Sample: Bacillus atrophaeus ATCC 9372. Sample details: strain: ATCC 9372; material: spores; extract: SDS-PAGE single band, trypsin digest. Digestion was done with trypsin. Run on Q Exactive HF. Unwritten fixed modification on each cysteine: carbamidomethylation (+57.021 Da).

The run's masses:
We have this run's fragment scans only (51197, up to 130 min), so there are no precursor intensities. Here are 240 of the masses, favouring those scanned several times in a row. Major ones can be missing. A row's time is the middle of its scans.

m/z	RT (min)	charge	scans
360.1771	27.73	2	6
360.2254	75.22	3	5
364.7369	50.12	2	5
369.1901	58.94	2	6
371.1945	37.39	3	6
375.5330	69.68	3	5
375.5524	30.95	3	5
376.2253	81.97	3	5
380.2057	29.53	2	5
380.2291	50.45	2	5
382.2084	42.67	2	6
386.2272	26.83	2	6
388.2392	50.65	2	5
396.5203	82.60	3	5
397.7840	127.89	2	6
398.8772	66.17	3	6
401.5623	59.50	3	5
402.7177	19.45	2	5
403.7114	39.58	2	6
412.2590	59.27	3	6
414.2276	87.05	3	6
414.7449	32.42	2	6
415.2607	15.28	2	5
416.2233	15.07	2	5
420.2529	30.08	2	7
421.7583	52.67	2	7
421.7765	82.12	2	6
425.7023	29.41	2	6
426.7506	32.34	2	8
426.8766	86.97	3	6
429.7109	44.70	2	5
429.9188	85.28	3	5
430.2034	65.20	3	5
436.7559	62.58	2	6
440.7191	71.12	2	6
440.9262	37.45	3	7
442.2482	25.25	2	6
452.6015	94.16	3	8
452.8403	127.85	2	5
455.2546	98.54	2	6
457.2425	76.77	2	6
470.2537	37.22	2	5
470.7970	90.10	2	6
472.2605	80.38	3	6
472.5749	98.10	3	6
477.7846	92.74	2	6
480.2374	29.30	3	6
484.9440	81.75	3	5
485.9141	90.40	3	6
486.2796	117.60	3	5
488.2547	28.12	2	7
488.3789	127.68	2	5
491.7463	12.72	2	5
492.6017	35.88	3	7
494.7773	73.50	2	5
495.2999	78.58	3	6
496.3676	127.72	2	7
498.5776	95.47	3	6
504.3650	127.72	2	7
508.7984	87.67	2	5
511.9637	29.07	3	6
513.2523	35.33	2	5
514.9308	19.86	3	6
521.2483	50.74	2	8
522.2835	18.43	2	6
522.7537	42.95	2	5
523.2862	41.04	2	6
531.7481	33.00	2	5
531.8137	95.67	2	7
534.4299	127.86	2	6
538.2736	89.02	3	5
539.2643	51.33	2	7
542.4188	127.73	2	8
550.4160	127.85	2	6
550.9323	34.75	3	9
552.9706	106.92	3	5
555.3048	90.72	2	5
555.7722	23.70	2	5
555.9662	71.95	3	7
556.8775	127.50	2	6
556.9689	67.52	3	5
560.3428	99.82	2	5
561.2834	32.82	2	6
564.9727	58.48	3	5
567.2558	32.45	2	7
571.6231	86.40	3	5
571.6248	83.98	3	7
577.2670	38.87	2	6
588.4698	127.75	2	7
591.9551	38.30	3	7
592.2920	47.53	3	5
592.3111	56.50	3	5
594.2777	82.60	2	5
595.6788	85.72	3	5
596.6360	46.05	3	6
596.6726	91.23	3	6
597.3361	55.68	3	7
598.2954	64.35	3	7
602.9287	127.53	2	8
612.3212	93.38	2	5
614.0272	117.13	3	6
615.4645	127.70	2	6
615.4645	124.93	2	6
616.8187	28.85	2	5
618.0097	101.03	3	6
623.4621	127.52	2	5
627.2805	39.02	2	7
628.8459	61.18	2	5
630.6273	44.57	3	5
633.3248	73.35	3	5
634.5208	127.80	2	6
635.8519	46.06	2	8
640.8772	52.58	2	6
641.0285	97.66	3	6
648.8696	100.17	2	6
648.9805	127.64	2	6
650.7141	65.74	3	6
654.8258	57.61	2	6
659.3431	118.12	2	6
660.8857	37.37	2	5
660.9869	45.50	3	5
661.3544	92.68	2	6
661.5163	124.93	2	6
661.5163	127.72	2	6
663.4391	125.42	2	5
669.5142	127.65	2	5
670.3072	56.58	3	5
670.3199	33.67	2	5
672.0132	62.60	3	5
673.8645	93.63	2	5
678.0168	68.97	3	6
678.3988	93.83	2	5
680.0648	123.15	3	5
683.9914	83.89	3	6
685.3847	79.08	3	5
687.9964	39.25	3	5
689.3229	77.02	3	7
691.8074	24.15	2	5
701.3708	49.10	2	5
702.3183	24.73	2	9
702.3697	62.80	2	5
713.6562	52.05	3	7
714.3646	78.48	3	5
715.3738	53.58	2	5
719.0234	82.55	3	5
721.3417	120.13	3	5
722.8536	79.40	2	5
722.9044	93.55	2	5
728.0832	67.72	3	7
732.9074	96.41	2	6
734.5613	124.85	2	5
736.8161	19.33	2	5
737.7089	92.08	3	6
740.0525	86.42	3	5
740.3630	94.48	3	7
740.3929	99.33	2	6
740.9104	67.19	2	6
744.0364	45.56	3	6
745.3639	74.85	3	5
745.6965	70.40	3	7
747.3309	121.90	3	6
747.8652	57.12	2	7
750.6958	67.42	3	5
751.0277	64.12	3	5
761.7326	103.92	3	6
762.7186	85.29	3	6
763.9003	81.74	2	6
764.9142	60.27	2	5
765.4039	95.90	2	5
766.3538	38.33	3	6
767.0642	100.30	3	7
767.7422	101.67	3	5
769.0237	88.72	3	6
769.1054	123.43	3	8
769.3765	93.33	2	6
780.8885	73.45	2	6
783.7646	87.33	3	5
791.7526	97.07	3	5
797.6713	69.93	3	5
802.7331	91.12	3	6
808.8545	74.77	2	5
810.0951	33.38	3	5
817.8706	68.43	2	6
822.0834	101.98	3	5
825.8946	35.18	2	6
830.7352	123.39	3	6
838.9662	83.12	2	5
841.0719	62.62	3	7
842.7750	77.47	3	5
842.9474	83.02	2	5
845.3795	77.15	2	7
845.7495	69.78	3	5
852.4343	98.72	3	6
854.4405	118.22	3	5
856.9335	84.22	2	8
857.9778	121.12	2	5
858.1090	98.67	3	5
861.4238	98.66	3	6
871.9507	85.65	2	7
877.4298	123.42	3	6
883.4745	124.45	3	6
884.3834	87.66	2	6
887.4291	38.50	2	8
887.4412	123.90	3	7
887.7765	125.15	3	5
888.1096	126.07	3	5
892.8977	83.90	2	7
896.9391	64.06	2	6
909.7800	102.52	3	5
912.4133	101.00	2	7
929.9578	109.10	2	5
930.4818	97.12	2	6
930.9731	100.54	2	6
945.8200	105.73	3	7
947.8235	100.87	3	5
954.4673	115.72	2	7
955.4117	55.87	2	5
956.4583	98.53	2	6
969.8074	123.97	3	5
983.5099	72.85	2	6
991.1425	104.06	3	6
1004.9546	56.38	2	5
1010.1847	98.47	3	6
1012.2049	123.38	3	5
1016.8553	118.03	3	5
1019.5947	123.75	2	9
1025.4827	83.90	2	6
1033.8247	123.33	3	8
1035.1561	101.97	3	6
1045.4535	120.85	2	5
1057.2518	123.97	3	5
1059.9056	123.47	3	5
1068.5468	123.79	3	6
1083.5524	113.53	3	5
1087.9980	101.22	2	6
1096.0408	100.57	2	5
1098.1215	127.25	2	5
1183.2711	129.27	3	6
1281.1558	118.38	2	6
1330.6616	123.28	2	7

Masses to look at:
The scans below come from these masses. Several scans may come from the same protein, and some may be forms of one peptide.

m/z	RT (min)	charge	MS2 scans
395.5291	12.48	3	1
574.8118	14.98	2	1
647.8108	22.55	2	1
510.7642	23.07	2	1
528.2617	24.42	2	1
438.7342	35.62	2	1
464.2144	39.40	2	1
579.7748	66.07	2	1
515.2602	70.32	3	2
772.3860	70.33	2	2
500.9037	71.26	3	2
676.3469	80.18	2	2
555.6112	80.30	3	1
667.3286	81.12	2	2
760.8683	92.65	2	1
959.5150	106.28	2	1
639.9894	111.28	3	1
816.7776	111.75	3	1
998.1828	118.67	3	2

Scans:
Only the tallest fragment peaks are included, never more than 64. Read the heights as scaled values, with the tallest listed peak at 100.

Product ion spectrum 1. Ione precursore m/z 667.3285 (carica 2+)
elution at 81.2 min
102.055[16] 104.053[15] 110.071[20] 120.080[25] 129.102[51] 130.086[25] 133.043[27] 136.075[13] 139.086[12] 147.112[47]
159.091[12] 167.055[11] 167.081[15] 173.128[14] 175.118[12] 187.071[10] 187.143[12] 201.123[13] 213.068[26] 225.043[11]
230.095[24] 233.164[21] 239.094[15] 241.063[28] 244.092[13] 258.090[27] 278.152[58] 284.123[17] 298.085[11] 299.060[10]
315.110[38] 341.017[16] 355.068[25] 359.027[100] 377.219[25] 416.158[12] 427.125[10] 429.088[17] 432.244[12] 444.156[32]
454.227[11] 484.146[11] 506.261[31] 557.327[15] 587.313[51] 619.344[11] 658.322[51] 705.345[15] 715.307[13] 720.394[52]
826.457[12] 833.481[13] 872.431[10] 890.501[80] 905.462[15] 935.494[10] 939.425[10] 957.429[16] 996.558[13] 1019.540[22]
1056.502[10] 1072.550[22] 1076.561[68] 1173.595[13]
Peptide: CPGEGITIEVMK [0.99]
From: Fatty acid beta-hydroxylating cytochrome P450 (BATR1942_19655, A0ABN3ZH56)
Marked peaks:
Imm-E: 102.06
Imm-M: 104.05
y1-H2O: 129.10
y1-NH3: 130.09
a1: 133.04
y1: 147.11
internal GE: 187.07
a2: 230.10
internal GEG: 244.09
b2: 258.09
y2: 278.15
internal PGE: 284.12
b3: 315.11
y3: 377.22
a4: 416.16
b4: 444.16
internal PGEGI: 454.23
y4: 506.26
y11^2+: 587.31
y5: 619.34
precursor-H2O^2+: 658.32
b7: 715.31
y6: 720.39
y7: 833.48
y8: 890.50
b9-H2O: 939.43
b9: 957.43
y9: 1019.54
b10: 1056.50
y10: 1076.56
Probably mixed in: YRPQAPIVAVTVNESISR/3 at m/z 667.37, with y1 175.12, y6 705.35, b7 826.46, y8 905.46, b9 996.56

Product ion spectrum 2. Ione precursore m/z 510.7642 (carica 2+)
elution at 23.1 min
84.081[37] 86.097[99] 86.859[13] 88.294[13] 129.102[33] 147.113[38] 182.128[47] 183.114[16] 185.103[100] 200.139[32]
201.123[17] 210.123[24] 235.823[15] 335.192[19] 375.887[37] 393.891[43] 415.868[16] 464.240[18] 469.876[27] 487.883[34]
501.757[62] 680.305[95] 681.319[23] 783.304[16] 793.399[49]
Peptide: QVISEETSK [0.99]
From: serine-type D-Ala-D-Ala carboxypeptidase (BATR1942_05375, A0ABM5LW03)
Marked peaks:
Imm-K-NH3: 84.08
Imm-L/I: 86.10
y1-H2O: 129.10
y1: 147.11
internal IS-H2O: 183.11
a2: 200.14
internal IS: 201.12
b2-H2O: 210.12
y3: 335.19
y4: 464.24
precursor-H2O^2+: 501.76
y6: 680.31
y7: 793.40

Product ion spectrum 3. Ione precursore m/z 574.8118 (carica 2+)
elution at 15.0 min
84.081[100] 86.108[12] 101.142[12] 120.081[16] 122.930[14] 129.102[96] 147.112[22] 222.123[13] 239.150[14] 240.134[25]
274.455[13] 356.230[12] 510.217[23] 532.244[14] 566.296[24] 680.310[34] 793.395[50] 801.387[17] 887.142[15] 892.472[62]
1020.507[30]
Compared with scan 2, the neutral mass is about 128.10 Da heavier. Recurring here: scan 2's y1, y6 and y7.
Peptide: KQVISEETSK [0.99]
From: serine-type D-Ala-D-Ala carboxypeptidase (BATR1942_05375, A0ABM5LW03)
Marked peaks:
Imm-K-NH3: 84.08
y1-H2O: 129.10
y1: 147.11
b2-H2O: 239.15
b2-NH3: 240.13
b3: 356.23
precursor-NH3^2+: 566.30
y6: 680.31
y7: 793.40
y8: 892.47
y9: 1020.51

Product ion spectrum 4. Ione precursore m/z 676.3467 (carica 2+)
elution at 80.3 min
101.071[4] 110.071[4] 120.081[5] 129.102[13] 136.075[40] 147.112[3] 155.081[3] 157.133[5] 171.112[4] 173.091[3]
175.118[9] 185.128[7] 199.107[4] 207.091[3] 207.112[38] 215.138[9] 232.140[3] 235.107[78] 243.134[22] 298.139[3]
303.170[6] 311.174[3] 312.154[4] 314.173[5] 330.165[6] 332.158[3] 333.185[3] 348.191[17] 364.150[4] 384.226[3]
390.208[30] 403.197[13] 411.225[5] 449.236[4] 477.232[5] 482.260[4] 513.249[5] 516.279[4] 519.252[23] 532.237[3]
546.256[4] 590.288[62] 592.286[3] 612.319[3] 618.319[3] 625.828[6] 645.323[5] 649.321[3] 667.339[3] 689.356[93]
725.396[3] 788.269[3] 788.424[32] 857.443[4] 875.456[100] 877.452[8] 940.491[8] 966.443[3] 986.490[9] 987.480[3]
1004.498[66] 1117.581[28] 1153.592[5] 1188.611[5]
Peptide: YALESVVAEGTGR [0.99]
From: serine-type D-Ala-D-Ala carboxypeptidase (BATR1942_05375, A0ABM5LW03)
Marked peaks:
Imm-Y: 136.08
internal AL-CO: 157.13
internal VA: 171.11
y1: 175.12
internal AL: 185.13
a2: 207.11
internal LE-CO: 215.14
y2: 232.14
b2: 235.11
internal LE: 243.13
internal LES-H2O: 312.15
internal ALE: 314.17
internal LES: 330.17
y3: 333.19
b3: 348.19
y4: 390.21
a4: 449.24
b4: 477.23
y5: 519.25
b5-H2O: 546.26
y6: 590.29
b6-H2O: 645.32
precursor-H2O^2+: 667.34
y7: 689.36
y8: 788.42
y9-H2O: 857.44
y9: 875.46
y10-H2O: 986.49
y10-NH3: 987.48
y10: 1004.50
y11: 1117.58
y12: 1188.61

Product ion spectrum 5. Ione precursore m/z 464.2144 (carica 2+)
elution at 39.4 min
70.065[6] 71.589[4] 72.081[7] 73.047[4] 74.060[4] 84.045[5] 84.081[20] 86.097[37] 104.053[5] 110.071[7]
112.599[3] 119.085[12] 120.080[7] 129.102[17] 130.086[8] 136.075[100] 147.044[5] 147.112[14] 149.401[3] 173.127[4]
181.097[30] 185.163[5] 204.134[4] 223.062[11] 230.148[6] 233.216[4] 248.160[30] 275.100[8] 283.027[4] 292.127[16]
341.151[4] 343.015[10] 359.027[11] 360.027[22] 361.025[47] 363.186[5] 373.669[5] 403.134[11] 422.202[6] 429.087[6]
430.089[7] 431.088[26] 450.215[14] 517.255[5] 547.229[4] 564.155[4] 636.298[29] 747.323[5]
Peptide: YQWSDTK [0.99]
From: serine-type D-Ala-D-Ala carboxypeptidase (BATR1942_05375, A0ABM5LW03)
Marked peaks:
Imm-T: 74.06
Imm-Q-NH3: 84.05
Imm-K-NH3: 84.08
y1-H2O: 129.10
y1-NH3: 130.09
Imm-Y: 136.08
y1: 147.11
y2-H2O: 230.15
y2: 248.16
b2-NH3: 275.10
b2: 292.13
y3: 363.19
y4: 450.22
b4-H2O: 547.23
y5: 636.30
y6-NH3: 747.32

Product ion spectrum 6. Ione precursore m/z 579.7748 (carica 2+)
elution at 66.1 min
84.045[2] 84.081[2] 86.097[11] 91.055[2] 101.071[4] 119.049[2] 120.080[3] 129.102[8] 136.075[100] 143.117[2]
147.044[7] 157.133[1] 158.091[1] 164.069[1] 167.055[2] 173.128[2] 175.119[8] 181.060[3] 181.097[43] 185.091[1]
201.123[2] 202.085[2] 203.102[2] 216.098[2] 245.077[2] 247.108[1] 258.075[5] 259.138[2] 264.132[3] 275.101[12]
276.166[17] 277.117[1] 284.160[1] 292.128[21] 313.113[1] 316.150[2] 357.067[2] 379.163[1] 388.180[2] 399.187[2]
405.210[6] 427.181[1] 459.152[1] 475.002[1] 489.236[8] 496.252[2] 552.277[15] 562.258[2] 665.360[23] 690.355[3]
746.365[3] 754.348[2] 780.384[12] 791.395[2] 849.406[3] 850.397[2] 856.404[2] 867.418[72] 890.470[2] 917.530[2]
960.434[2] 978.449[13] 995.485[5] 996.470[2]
Peptide: YQSDLFETR [0.99]
From: Fatty acid beta-hydroxylating cytochrome P450 (BATR1942_19655, A0ABN3ZH56)
Marked peaks:
Imm-E-H2O: 84.05
Imm-L/I: 86.10
Imm-Q: 101.07
Imm-F: 120.08
Imm-Y: 136.08
y1-NH3: 158.09
y1: 175.12
internal QS: 216.10
y2-NH3: 259.14
a2: 264.13
b2-NH3: 275.10
y2: 276.17
internal FE: 277.12
b2: 292.13
internal SDL: 316.15
b3: 379.16
y3-NH3: 388.18
y3: 405.21
y8-H2O^2+: 489.24
y4: 552.28
y5: 665.36
b6: 754.35
y6: 780.38
y7-H2O: 849.41
y7-NH3: 850.40
y7: 867.42
y8-NH3: 978.45
y8: 995.49

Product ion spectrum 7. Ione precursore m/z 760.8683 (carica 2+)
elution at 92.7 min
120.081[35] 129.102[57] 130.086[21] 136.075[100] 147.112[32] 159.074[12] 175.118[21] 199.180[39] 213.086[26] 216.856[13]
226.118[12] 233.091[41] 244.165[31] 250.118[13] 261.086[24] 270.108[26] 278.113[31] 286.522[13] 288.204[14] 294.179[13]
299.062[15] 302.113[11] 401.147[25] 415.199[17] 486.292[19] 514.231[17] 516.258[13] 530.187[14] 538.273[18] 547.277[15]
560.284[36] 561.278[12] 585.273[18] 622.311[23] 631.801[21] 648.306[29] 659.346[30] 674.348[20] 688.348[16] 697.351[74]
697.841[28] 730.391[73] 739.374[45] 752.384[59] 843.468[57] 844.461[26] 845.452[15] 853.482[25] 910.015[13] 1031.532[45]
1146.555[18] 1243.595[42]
Peptide: YNPDGMIAVAMNPK [0.99]
From: serine-type D-Ala-D-Ala carboxypeptidase (BATR1942_05375, A0ABM5LW03)
Marked peaks:
y1-H2O: 129.10
y1-NH3: 130.09
Imm-Y: 136.08
y1: 147.11
internal PD: 213.09
y2: 244.17
a2: 250.12
b2-NH3: 261.09
internal PDG: 270.11
b2: 278.11
internal PDGM: 401.15
internal PDGMI: 514.23
b5-NH3: 530.19
y5: 560.28
y12^2+: 622.31
y6: 659.35
y7: 730.39
y8: 843.47
y10: 1031.53
y11: 1146.56
y12: 1243.60

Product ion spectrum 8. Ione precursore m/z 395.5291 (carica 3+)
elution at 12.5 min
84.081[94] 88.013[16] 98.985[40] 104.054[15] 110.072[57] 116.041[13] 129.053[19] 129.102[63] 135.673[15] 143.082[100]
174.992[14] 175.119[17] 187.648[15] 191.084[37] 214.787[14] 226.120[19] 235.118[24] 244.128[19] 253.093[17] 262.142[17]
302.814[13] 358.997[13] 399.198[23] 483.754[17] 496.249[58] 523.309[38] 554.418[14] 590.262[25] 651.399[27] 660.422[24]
Peptide: SMDKQVPHDK [0.99]
From: Fatty acid beta-hydroxylating cytochrome P450 (BATR1942_19655, A0ABN3ZH56)
Marked peaks:
Imm-K-NH3: 84.08
Imm-M: 104.05
Imm-H: 110.07
y1-H2O: 129.10
a2: 191.08
y2-H2O: 244.13
y2: 262.14
y3: 399.20
y8^2+: 483.75
y4: 496.25
b5: 590.26

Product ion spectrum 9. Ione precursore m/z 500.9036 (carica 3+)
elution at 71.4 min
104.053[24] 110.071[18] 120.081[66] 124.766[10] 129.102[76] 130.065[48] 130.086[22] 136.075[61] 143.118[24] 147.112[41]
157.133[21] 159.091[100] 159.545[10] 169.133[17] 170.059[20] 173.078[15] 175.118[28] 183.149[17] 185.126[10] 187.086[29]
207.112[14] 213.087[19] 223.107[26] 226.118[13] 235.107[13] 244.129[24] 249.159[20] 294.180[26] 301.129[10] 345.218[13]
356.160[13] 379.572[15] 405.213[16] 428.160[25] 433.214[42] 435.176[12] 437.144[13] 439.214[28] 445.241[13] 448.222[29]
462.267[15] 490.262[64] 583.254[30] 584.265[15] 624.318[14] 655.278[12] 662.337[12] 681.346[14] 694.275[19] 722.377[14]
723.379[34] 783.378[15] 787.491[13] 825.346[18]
Peptide: KDFVWNQCEFK [0.99]
From: Fatty acid beta-hydroxylating cytochrome P450 (BATR1942_19655, A0ABN3ZH56)
Marked peaks:
Imm-F: 120.08
y1-H2O: 129.10
y1-NH3: 130.09
y1: 147.11
Imm-W: 159.09
b2-H2O: 226.12
b2: 244.13
y2: 294.18
y5^2+: 356.16
y3-H2O: 405.21
internal CEF: 437.14
a4: 462.27
b4: 490.26
y4: 583.25
y5-NH3: 694.28
y6: 825.35

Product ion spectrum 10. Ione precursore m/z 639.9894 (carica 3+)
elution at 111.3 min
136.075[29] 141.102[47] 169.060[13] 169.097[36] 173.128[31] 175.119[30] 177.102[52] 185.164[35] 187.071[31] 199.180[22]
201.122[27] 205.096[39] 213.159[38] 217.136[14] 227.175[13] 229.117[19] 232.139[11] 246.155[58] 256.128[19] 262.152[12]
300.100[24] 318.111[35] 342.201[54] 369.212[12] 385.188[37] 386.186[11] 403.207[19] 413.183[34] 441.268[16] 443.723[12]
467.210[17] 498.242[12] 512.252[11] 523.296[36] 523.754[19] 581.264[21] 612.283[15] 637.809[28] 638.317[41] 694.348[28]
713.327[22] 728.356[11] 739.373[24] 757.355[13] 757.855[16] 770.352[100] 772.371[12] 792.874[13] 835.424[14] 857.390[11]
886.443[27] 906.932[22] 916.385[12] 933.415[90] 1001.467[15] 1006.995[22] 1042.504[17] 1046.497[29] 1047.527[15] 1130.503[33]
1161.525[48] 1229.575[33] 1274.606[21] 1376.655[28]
Peptide: EGMLVLLDLYGTNHDAR selected as M+1 [0.99]
From: Fatty acid beta-hydroxylating cytochrome P450 (BATR1942_19655, A0ABN3ZH56)
Marked peaks:
Imm-Y: 136.08
b2-H2O: 169.06
y1: 175.12
internal LV-CO: 185.16
b2: 187.07
internal LL-CO: 199.18
internal LD-CO: 201.12
internal LV: 213.16
internal LL: 227.18
internal LD: 229.12
y2: 246.16
b3-H2O: 300.10
b3: 318.11
internal LLD: 342.20
b4-H2O: 413.18
internal VLLD: 441.27
y8^2+: 467.21
y4: 498.24
b5-H2O: 512.25
y9^2+: 523.75
y10^2+: 581.26
y5: 612.28
y11^2+: 637.81
y12^2+: 694.35
y6: 713.33
y7: 770.35
y8-NH3: 916.39
y8: 933.42
y9: 1046.50
y10: 1161.53
y11: 1274.61

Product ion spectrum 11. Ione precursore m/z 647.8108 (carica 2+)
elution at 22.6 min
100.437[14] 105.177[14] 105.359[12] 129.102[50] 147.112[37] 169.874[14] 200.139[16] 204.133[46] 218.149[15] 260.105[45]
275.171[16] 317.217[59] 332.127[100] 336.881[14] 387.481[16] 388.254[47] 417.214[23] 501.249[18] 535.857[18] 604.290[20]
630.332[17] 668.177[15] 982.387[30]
Peptide: KAICMSGEEAAK [0.90]
From: Fatty acid beta-hydroxylating cytochrome P450 (BATR1942_19655, A0ABN3ZH56)
Marked peaks:
y1-H2O: 129.10
y1: 147.11
b2: 200.14
y2: 218.15
b5: 604.29
y9: 982.39

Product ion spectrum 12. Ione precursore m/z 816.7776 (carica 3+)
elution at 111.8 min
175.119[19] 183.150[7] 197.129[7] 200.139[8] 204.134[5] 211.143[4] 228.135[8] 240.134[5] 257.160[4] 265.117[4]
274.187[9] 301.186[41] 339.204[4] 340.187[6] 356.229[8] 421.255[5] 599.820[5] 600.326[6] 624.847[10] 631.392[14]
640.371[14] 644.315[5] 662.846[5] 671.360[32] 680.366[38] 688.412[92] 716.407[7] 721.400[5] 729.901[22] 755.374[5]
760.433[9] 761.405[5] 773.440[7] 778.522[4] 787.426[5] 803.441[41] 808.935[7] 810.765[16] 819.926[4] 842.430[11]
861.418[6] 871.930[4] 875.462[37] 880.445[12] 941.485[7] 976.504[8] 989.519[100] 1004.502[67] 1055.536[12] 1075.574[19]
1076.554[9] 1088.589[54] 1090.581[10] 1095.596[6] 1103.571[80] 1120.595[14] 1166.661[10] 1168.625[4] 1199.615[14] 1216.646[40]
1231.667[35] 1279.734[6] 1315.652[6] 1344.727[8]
Peptide: unknown

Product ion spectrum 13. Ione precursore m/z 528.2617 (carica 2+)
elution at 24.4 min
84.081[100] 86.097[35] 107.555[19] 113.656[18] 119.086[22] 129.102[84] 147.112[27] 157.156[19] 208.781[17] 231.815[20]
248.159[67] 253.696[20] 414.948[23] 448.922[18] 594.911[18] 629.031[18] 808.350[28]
Peptide: KYQWSDTK [0.90]
From: serine-type D-Ala-D-Ala carboxypeptidase (BATR1942_05375, A0ABM5LW03)
Marked peaks:
Imm-K-NH3: 84.08
y1-H2O: 129.10
y1: 147.11
y2: 248.16
b6: 808.35

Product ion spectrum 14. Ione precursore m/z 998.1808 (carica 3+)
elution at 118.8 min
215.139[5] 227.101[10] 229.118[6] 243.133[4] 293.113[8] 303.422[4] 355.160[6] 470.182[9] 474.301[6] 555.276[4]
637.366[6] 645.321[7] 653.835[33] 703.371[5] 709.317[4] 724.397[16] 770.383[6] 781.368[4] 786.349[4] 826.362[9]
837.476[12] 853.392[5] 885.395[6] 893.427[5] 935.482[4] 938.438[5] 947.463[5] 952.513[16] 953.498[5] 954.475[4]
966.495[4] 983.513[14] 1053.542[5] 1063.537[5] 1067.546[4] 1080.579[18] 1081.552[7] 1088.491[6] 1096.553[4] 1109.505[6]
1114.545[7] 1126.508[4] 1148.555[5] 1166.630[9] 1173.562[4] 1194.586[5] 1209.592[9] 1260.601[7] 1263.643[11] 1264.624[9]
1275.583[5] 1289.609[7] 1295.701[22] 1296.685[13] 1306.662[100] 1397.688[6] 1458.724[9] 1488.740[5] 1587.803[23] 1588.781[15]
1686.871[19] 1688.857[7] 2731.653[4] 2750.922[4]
Peptide: VTLDFLINHIEYEVPEQDLSYSLVR [0.90]
From: Fatty acid beta-hydroxylating cytochrome P450 (BATR1942_19655, A0ABN3ZH56)
Marked peaks:
internal TL: 215.14
internal PE: 227.10
internal LD: 229.12
internal IE: 243.13
internal EY: 293.11
internal PEQ: 355.16
y4: 474.30
y5: 637.37
y11-NH3^2+: 645.32
y11^2+: 653.84
y12^2+: 703.37
y6: 724.40
y7: 837.48
y8-NH3: 935.48
y8: 952.51
y9-NH3: 1063.54
y9: 1080.58
y10: 1209.59
b11: 1295.70
y11: 1306.66
b13: 1587.80
b14: 1686.87

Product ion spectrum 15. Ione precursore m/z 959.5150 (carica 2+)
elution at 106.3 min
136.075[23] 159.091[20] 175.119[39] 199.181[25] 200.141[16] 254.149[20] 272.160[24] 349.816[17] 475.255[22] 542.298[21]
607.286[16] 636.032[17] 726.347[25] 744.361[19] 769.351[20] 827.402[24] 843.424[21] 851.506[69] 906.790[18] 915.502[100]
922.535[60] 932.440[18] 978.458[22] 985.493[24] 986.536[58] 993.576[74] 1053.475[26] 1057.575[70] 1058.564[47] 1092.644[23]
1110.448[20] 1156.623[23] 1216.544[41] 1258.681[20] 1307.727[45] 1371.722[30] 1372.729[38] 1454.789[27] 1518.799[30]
Peptide: GTIQFGGTVAAPIVGNIM(ox)R [0.90]
From: serine-type D-Ala-D-Ala carboxypeptidase (BATR1942_05375, A0ABM5LW03)
Marked peaks:
y1: 175.12
b3-H2O: 254.15
b3: 272.16
y5-CH4SO: 542.30
b8-H2O: 744.36
b9-H2O: 843.42
y8-CH4SO: 851.51
y8: 915.50
y9-CH4SO: 922.54
b11-H2O: 985.49
y9: 986.54
y10-CH4SO: 993.58
y10: 1057.58
y11-CH4SO: 1092.64
y11: 1156.62
y14-CH4SO: 1307.73
y14: 1371.72
y14 isotope: 1372.73
y15: 1518.80

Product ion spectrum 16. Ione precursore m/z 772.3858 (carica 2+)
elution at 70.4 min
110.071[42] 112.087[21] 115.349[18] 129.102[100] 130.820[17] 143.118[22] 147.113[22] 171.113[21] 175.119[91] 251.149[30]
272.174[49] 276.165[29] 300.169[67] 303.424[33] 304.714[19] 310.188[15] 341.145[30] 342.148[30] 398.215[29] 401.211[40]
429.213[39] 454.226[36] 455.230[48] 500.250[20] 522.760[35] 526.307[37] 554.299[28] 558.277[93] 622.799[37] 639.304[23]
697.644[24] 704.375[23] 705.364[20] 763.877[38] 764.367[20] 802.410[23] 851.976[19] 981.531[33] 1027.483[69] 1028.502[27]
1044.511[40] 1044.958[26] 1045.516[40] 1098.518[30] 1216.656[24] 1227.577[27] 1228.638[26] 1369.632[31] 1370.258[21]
Peptide: LWEAPNEFRPER [0.99]
From: Fatty acid beta-hydroxylating cytochrome P450 (BATR1942_19655, A0ABN3ZH56)
Marked peaks:
Imm-R-NH3: 112.09
y1: 175.12
a2: 272.17
b2: 300.17
internal PNE: 341.15
y3: 401.21
b3: 429.21
b4: 500.25
y8^2+: 522.76
y9^2+: 558.28
y10^2+: 622.80
y5: 704.38
precursor-NH3^2+: 763.88
y8-NH3: 1027.48
y8: 1044.51
y8 isotope: 1045.52
y9-NH3: 1098.52
y10-NH3: 1227.58
b11: 1369.63

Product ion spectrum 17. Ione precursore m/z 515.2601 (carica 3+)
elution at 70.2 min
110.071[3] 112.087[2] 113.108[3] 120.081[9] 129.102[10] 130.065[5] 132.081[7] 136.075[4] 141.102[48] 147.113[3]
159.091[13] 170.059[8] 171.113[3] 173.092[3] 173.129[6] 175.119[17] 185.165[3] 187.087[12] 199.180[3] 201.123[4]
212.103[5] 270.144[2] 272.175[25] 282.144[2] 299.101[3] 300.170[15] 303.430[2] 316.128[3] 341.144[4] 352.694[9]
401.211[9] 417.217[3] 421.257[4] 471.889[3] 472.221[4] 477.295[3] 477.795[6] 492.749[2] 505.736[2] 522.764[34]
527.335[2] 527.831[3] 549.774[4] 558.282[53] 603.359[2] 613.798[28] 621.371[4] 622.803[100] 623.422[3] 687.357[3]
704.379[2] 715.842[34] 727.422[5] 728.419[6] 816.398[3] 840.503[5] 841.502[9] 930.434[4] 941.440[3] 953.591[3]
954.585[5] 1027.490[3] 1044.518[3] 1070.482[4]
Same neutral mass as scan 16, at another charge and at about the same time. Shared peaks include scan 16's b2, y1, y3, y5, y8, y8^2+, y9^2+ and y10^2+.
Peptide: LWEAPNEFRPER [0.99]
From: Fatty acid beta-hydroxylating cytochrome P450 (BATR1942_19655, A0ABN3ZH56)
Marked peaks:
Imm-R-NH3: 112.09
Imm-F: 120.08
Imm-W: 159.09
y1: 175.12
internal PN: 212.10
a2: 272.18
b2: 300.17
internal WE: 316.13
internal PNE: 341.14
y5^2+: 352.69
y3: 401.21
y6^2+: 417.22
y8^2+: 522.76
y9-NH3^2+: 549.77
y9^2+: 558.28
y10-H2O^2+: 613.80
y10^2+: 622.80
y5-NH3: 687.36
y5: 704.38
y11^2+: 715.84
y6-NH3: 816.40
y7-NH3: 930.43
y8-NH3: 1027.49
y8: 1044.52

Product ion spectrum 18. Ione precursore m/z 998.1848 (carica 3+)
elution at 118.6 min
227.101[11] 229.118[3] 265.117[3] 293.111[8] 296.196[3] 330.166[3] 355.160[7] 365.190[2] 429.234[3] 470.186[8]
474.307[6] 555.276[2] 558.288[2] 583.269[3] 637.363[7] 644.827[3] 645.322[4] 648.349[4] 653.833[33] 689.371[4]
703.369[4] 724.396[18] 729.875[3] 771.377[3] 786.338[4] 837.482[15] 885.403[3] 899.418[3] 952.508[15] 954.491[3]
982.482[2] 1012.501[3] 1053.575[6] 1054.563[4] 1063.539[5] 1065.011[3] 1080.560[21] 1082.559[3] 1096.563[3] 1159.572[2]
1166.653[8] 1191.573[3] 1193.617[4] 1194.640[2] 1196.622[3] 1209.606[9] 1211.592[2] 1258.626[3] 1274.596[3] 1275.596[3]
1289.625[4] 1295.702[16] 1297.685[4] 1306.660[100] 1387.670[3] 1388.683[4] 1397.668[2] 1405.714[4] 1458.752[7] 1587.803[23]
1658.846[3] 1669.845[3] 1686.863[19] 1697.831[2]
Same precursor as scan 14 and at about the same time. Shared peaks include that scan's y6, y7, y8, y9, y10, y11, y11^2+ and y12^2+.
Peptide: VTLDFLINHIEYEVPEQDLSYSLVR [0.99]
From: Fatty acid beta-hydroxylating cytochrome P450 (BATR1942_19655, A0ABN3ZH56)
Marked peaks:
internal PE: 227.10
internal LD: 229.12
internal EY-CO: 265.12
internal EY: 293.11
b3-H2O: 296.20
internal TLD: 330.17
internal PEQ: 355.16
internal INH: 365.19
b4: 429.23
internal PEQD: 470.19
y4: 474.31
b5-H2O: 558.29
internal PEQDL: 583.27
y5: 637.36
y11-H2O^2+: 644.83
y11-NH3^2+: 645.32
b11^2+: 648.35
y11^2+: 653.83
y12^2+: 703.37
y6: 724.40
b12^2+: 729.88
y7: 837.48
y8: 952.51
b17-NH3^2+: 1012.50
b9: 1053.58
y9-NH3: 1063.54
y9: 1080.56
b10: 1166.65
y10: 1209.61
y11-NH3: 1289.63
b11: 1295.70
y11: 1306.66
y12-NH3: 1388.68
y12: 1405.71
b12: 1458.75
b13: 1587.80
b14-NH3: 1669.85
b14: 1686.86
y14: 1697.83

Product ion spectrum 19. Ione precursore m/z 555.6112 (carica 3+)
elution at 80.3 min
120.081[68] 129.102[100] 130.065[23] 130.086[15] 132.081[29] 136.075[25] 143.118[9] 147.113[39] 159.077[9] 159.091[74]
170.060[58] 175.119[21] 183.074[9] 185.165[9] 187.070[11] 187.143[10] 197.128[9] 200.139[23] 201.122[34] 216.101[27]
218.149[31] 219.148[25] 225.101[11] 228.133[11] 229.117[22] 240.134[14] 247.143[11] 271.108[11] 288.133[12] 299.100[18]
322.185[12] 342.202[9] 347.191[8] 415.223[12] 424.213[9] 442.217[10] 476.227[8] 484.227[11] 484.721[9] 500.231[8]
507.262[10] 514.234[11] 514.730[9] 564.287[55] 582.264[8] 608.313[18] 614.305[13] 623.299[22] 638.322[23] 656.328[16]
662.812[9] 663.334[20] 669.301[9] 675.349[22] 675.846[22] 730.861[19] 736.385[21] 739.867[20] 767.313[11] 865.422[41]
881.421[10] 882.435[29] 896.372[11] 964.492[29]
Peptide: WEGAEKVELFEEAK [0.99]
From: Fatty acid beta-hydroxylating cytochrome P450 (BATR1942_19655, A0ABN3ZH56)
Marked peaks:
Imm-F: 120.08
y1-H2O: 129.10
y1-NH3: 130.09
y1: 147.11
Imm-W: 159.09
y2-H2O: 200.14
y2-NH3: 201.12
y2: 218.15
a2: 288.13
internal VEL: 342.20
y3: 347.19
y7-H2O^2+: 424.21
y4: 476.23
y5: 623.30
y11-NH3^2+: 638.32
y12^2+: 675.35
y12^2+ isotope: 675.85
y13-H2O^2+: 730.86
y6: 736.39
y13^2+: 739.87
y7: 865.42
y8: 964.49

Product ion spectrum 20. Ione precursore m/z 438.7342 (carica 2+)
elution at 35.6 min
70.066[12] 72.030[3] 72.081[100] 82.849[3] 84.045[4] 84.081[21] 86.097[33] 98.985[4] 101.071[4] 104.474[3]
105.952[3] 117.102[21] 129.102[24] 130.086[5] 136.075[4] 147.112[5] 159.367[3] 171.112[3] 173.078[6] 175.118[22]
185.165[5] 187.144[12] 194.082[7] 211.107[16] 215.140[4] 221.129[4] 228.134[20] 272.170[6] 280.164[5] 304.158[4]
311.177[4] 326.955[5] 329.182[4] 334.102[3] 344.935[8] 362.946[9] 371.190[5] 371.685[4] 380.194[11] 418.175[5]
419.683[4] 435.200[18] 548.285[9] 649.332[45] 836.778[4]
Peptide: VQTIMER [0.99]
From: serine-type D-Ala-D-Ala carboxypeptidase (BATR1942_05375, A0ABM5LW03)
Marked peaks:
Imm-V: 72.08
Imm-E-H2O: 84.05
Imm-L/I: 86.10
Imm-Q: 101.07
y1: 175.12
internal TI-CO: 187.14
b2-NH3: 211.11
internal TI: 215.14
b2: 228.13
y2: 304.16
b3: 329.18
y6-H2O^2+: 380.19
y3-NH3: 418.18
y3: 435.20
y4: 548.29
y5: 649.33

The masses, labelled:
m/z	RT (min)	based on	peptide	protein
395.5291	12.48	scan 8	SMDKQVPHDK	Fatty acid beta-hydroxylating cytochrome P450 (A0ABN3ZH56)
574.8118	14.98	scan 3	KQVISEETSK	serine-type D-Ala-D-Ala carboxypeptidase (A0ABM5LW03)
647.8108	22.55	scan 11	KAICMSGEEAAK	Fatty acid beta-hydroxylating cytochrome P450 (A0ABN3ZH56)
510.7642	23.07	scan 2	QVISEETSK	serine-type D-Ala-D-Ala carboxypeptidase (A0ABM5LW03)
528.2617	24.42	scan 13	KYQWSDTK	serine-type D-Ala-D-Ala carboxypeptidase (A0ABM5LW03)
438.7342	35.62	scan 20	VQTIMER	serine-type D-Ala-D-Ala carboxypeptidase (A0ABM5LW03)
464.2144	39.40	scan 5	YQWSDTK	serine-type D-Ala-D-Ala carboxypeptidase (A0ABM5LW03)
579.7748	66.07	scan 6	YQSDLFETR	Fatty acid beta-hydroxylating cytochrome P450 (A0ABN3ZH56)
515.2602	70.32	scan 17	LWEAPNEFRPER	Fatty acid beta-hydroxylating cytochrome P450 (A0ABN3ZH56)
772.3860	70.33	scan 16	LWEAPNEFRPER	Fatty acid beta-hydroxylating cytochrome P450 (A0ABN3ZH56)
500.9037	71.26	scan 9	KDFVWNQCEFK	Fatty acid beta-hydroxylating cytochrome P450 (A0ABN3ZH56)
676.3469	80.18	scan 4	YALESVVAEGTGR	serine-type D-Ala-D-Ala carboxypeptidase (A0ABM5LW03)
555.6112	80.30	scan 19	WEGAEKVELFEEAK	Fatty acid beta-hydroxylating cytochrome P450 (A0ABN3ZH56)
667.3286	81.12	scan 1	CPGEGITIEVMK	Fatty acid beta-hydroxylating cytochrome P450 (A0ABN3ZH56)
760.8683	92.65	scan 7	YNPDGMIAVAMNPK	serine-type D-Ala-D-Ala carboxypeptidase (A0ABM5LW03)
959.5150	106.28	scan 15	GTIQFGGTVAAPIVGNIM(ox)R	serine-type D-Ala-D-Ala carboxypeptidase (A0ABM5LW03)
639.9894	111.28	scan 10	EGMLVLLDLYGTNHDAR selected as M+1	Fatty acid beta-hydroxylating cytochrome P450 (A0ABN3ZH56)
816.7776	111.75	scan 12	unlabelled	-
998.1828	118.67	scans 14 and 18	VTLDFLINHIEYEVPEQDLSYSLVR	Fatty acid beta-hydroxylating cytochrome P450 (A0ABN3ZH56)

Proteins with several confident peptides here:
- Scans 1, 6, 8, 9, 10, 11, 14, 16, 17, 18 and 19: 9 peptides of Fatty acid beta-hydroxylating cytochrome P450 (BATR1942_19655, A0ABN3ZH56). These scans cover residues 2-11, 34-42, 47-58, 128-141, 301-340 and 365-401 of its 418 residues.
- Scans 2, 3, 4, 5, 7, 13, 15 and 20: 8 peptides of serine-type D-Ala-D-Ala carboxypeptidase (BATR1942_05375, A0ABM5LW03). These scans cover residues 226-232, 241-254, 459-468, 472-484, 539-557 and 575-582 of its 639 residues.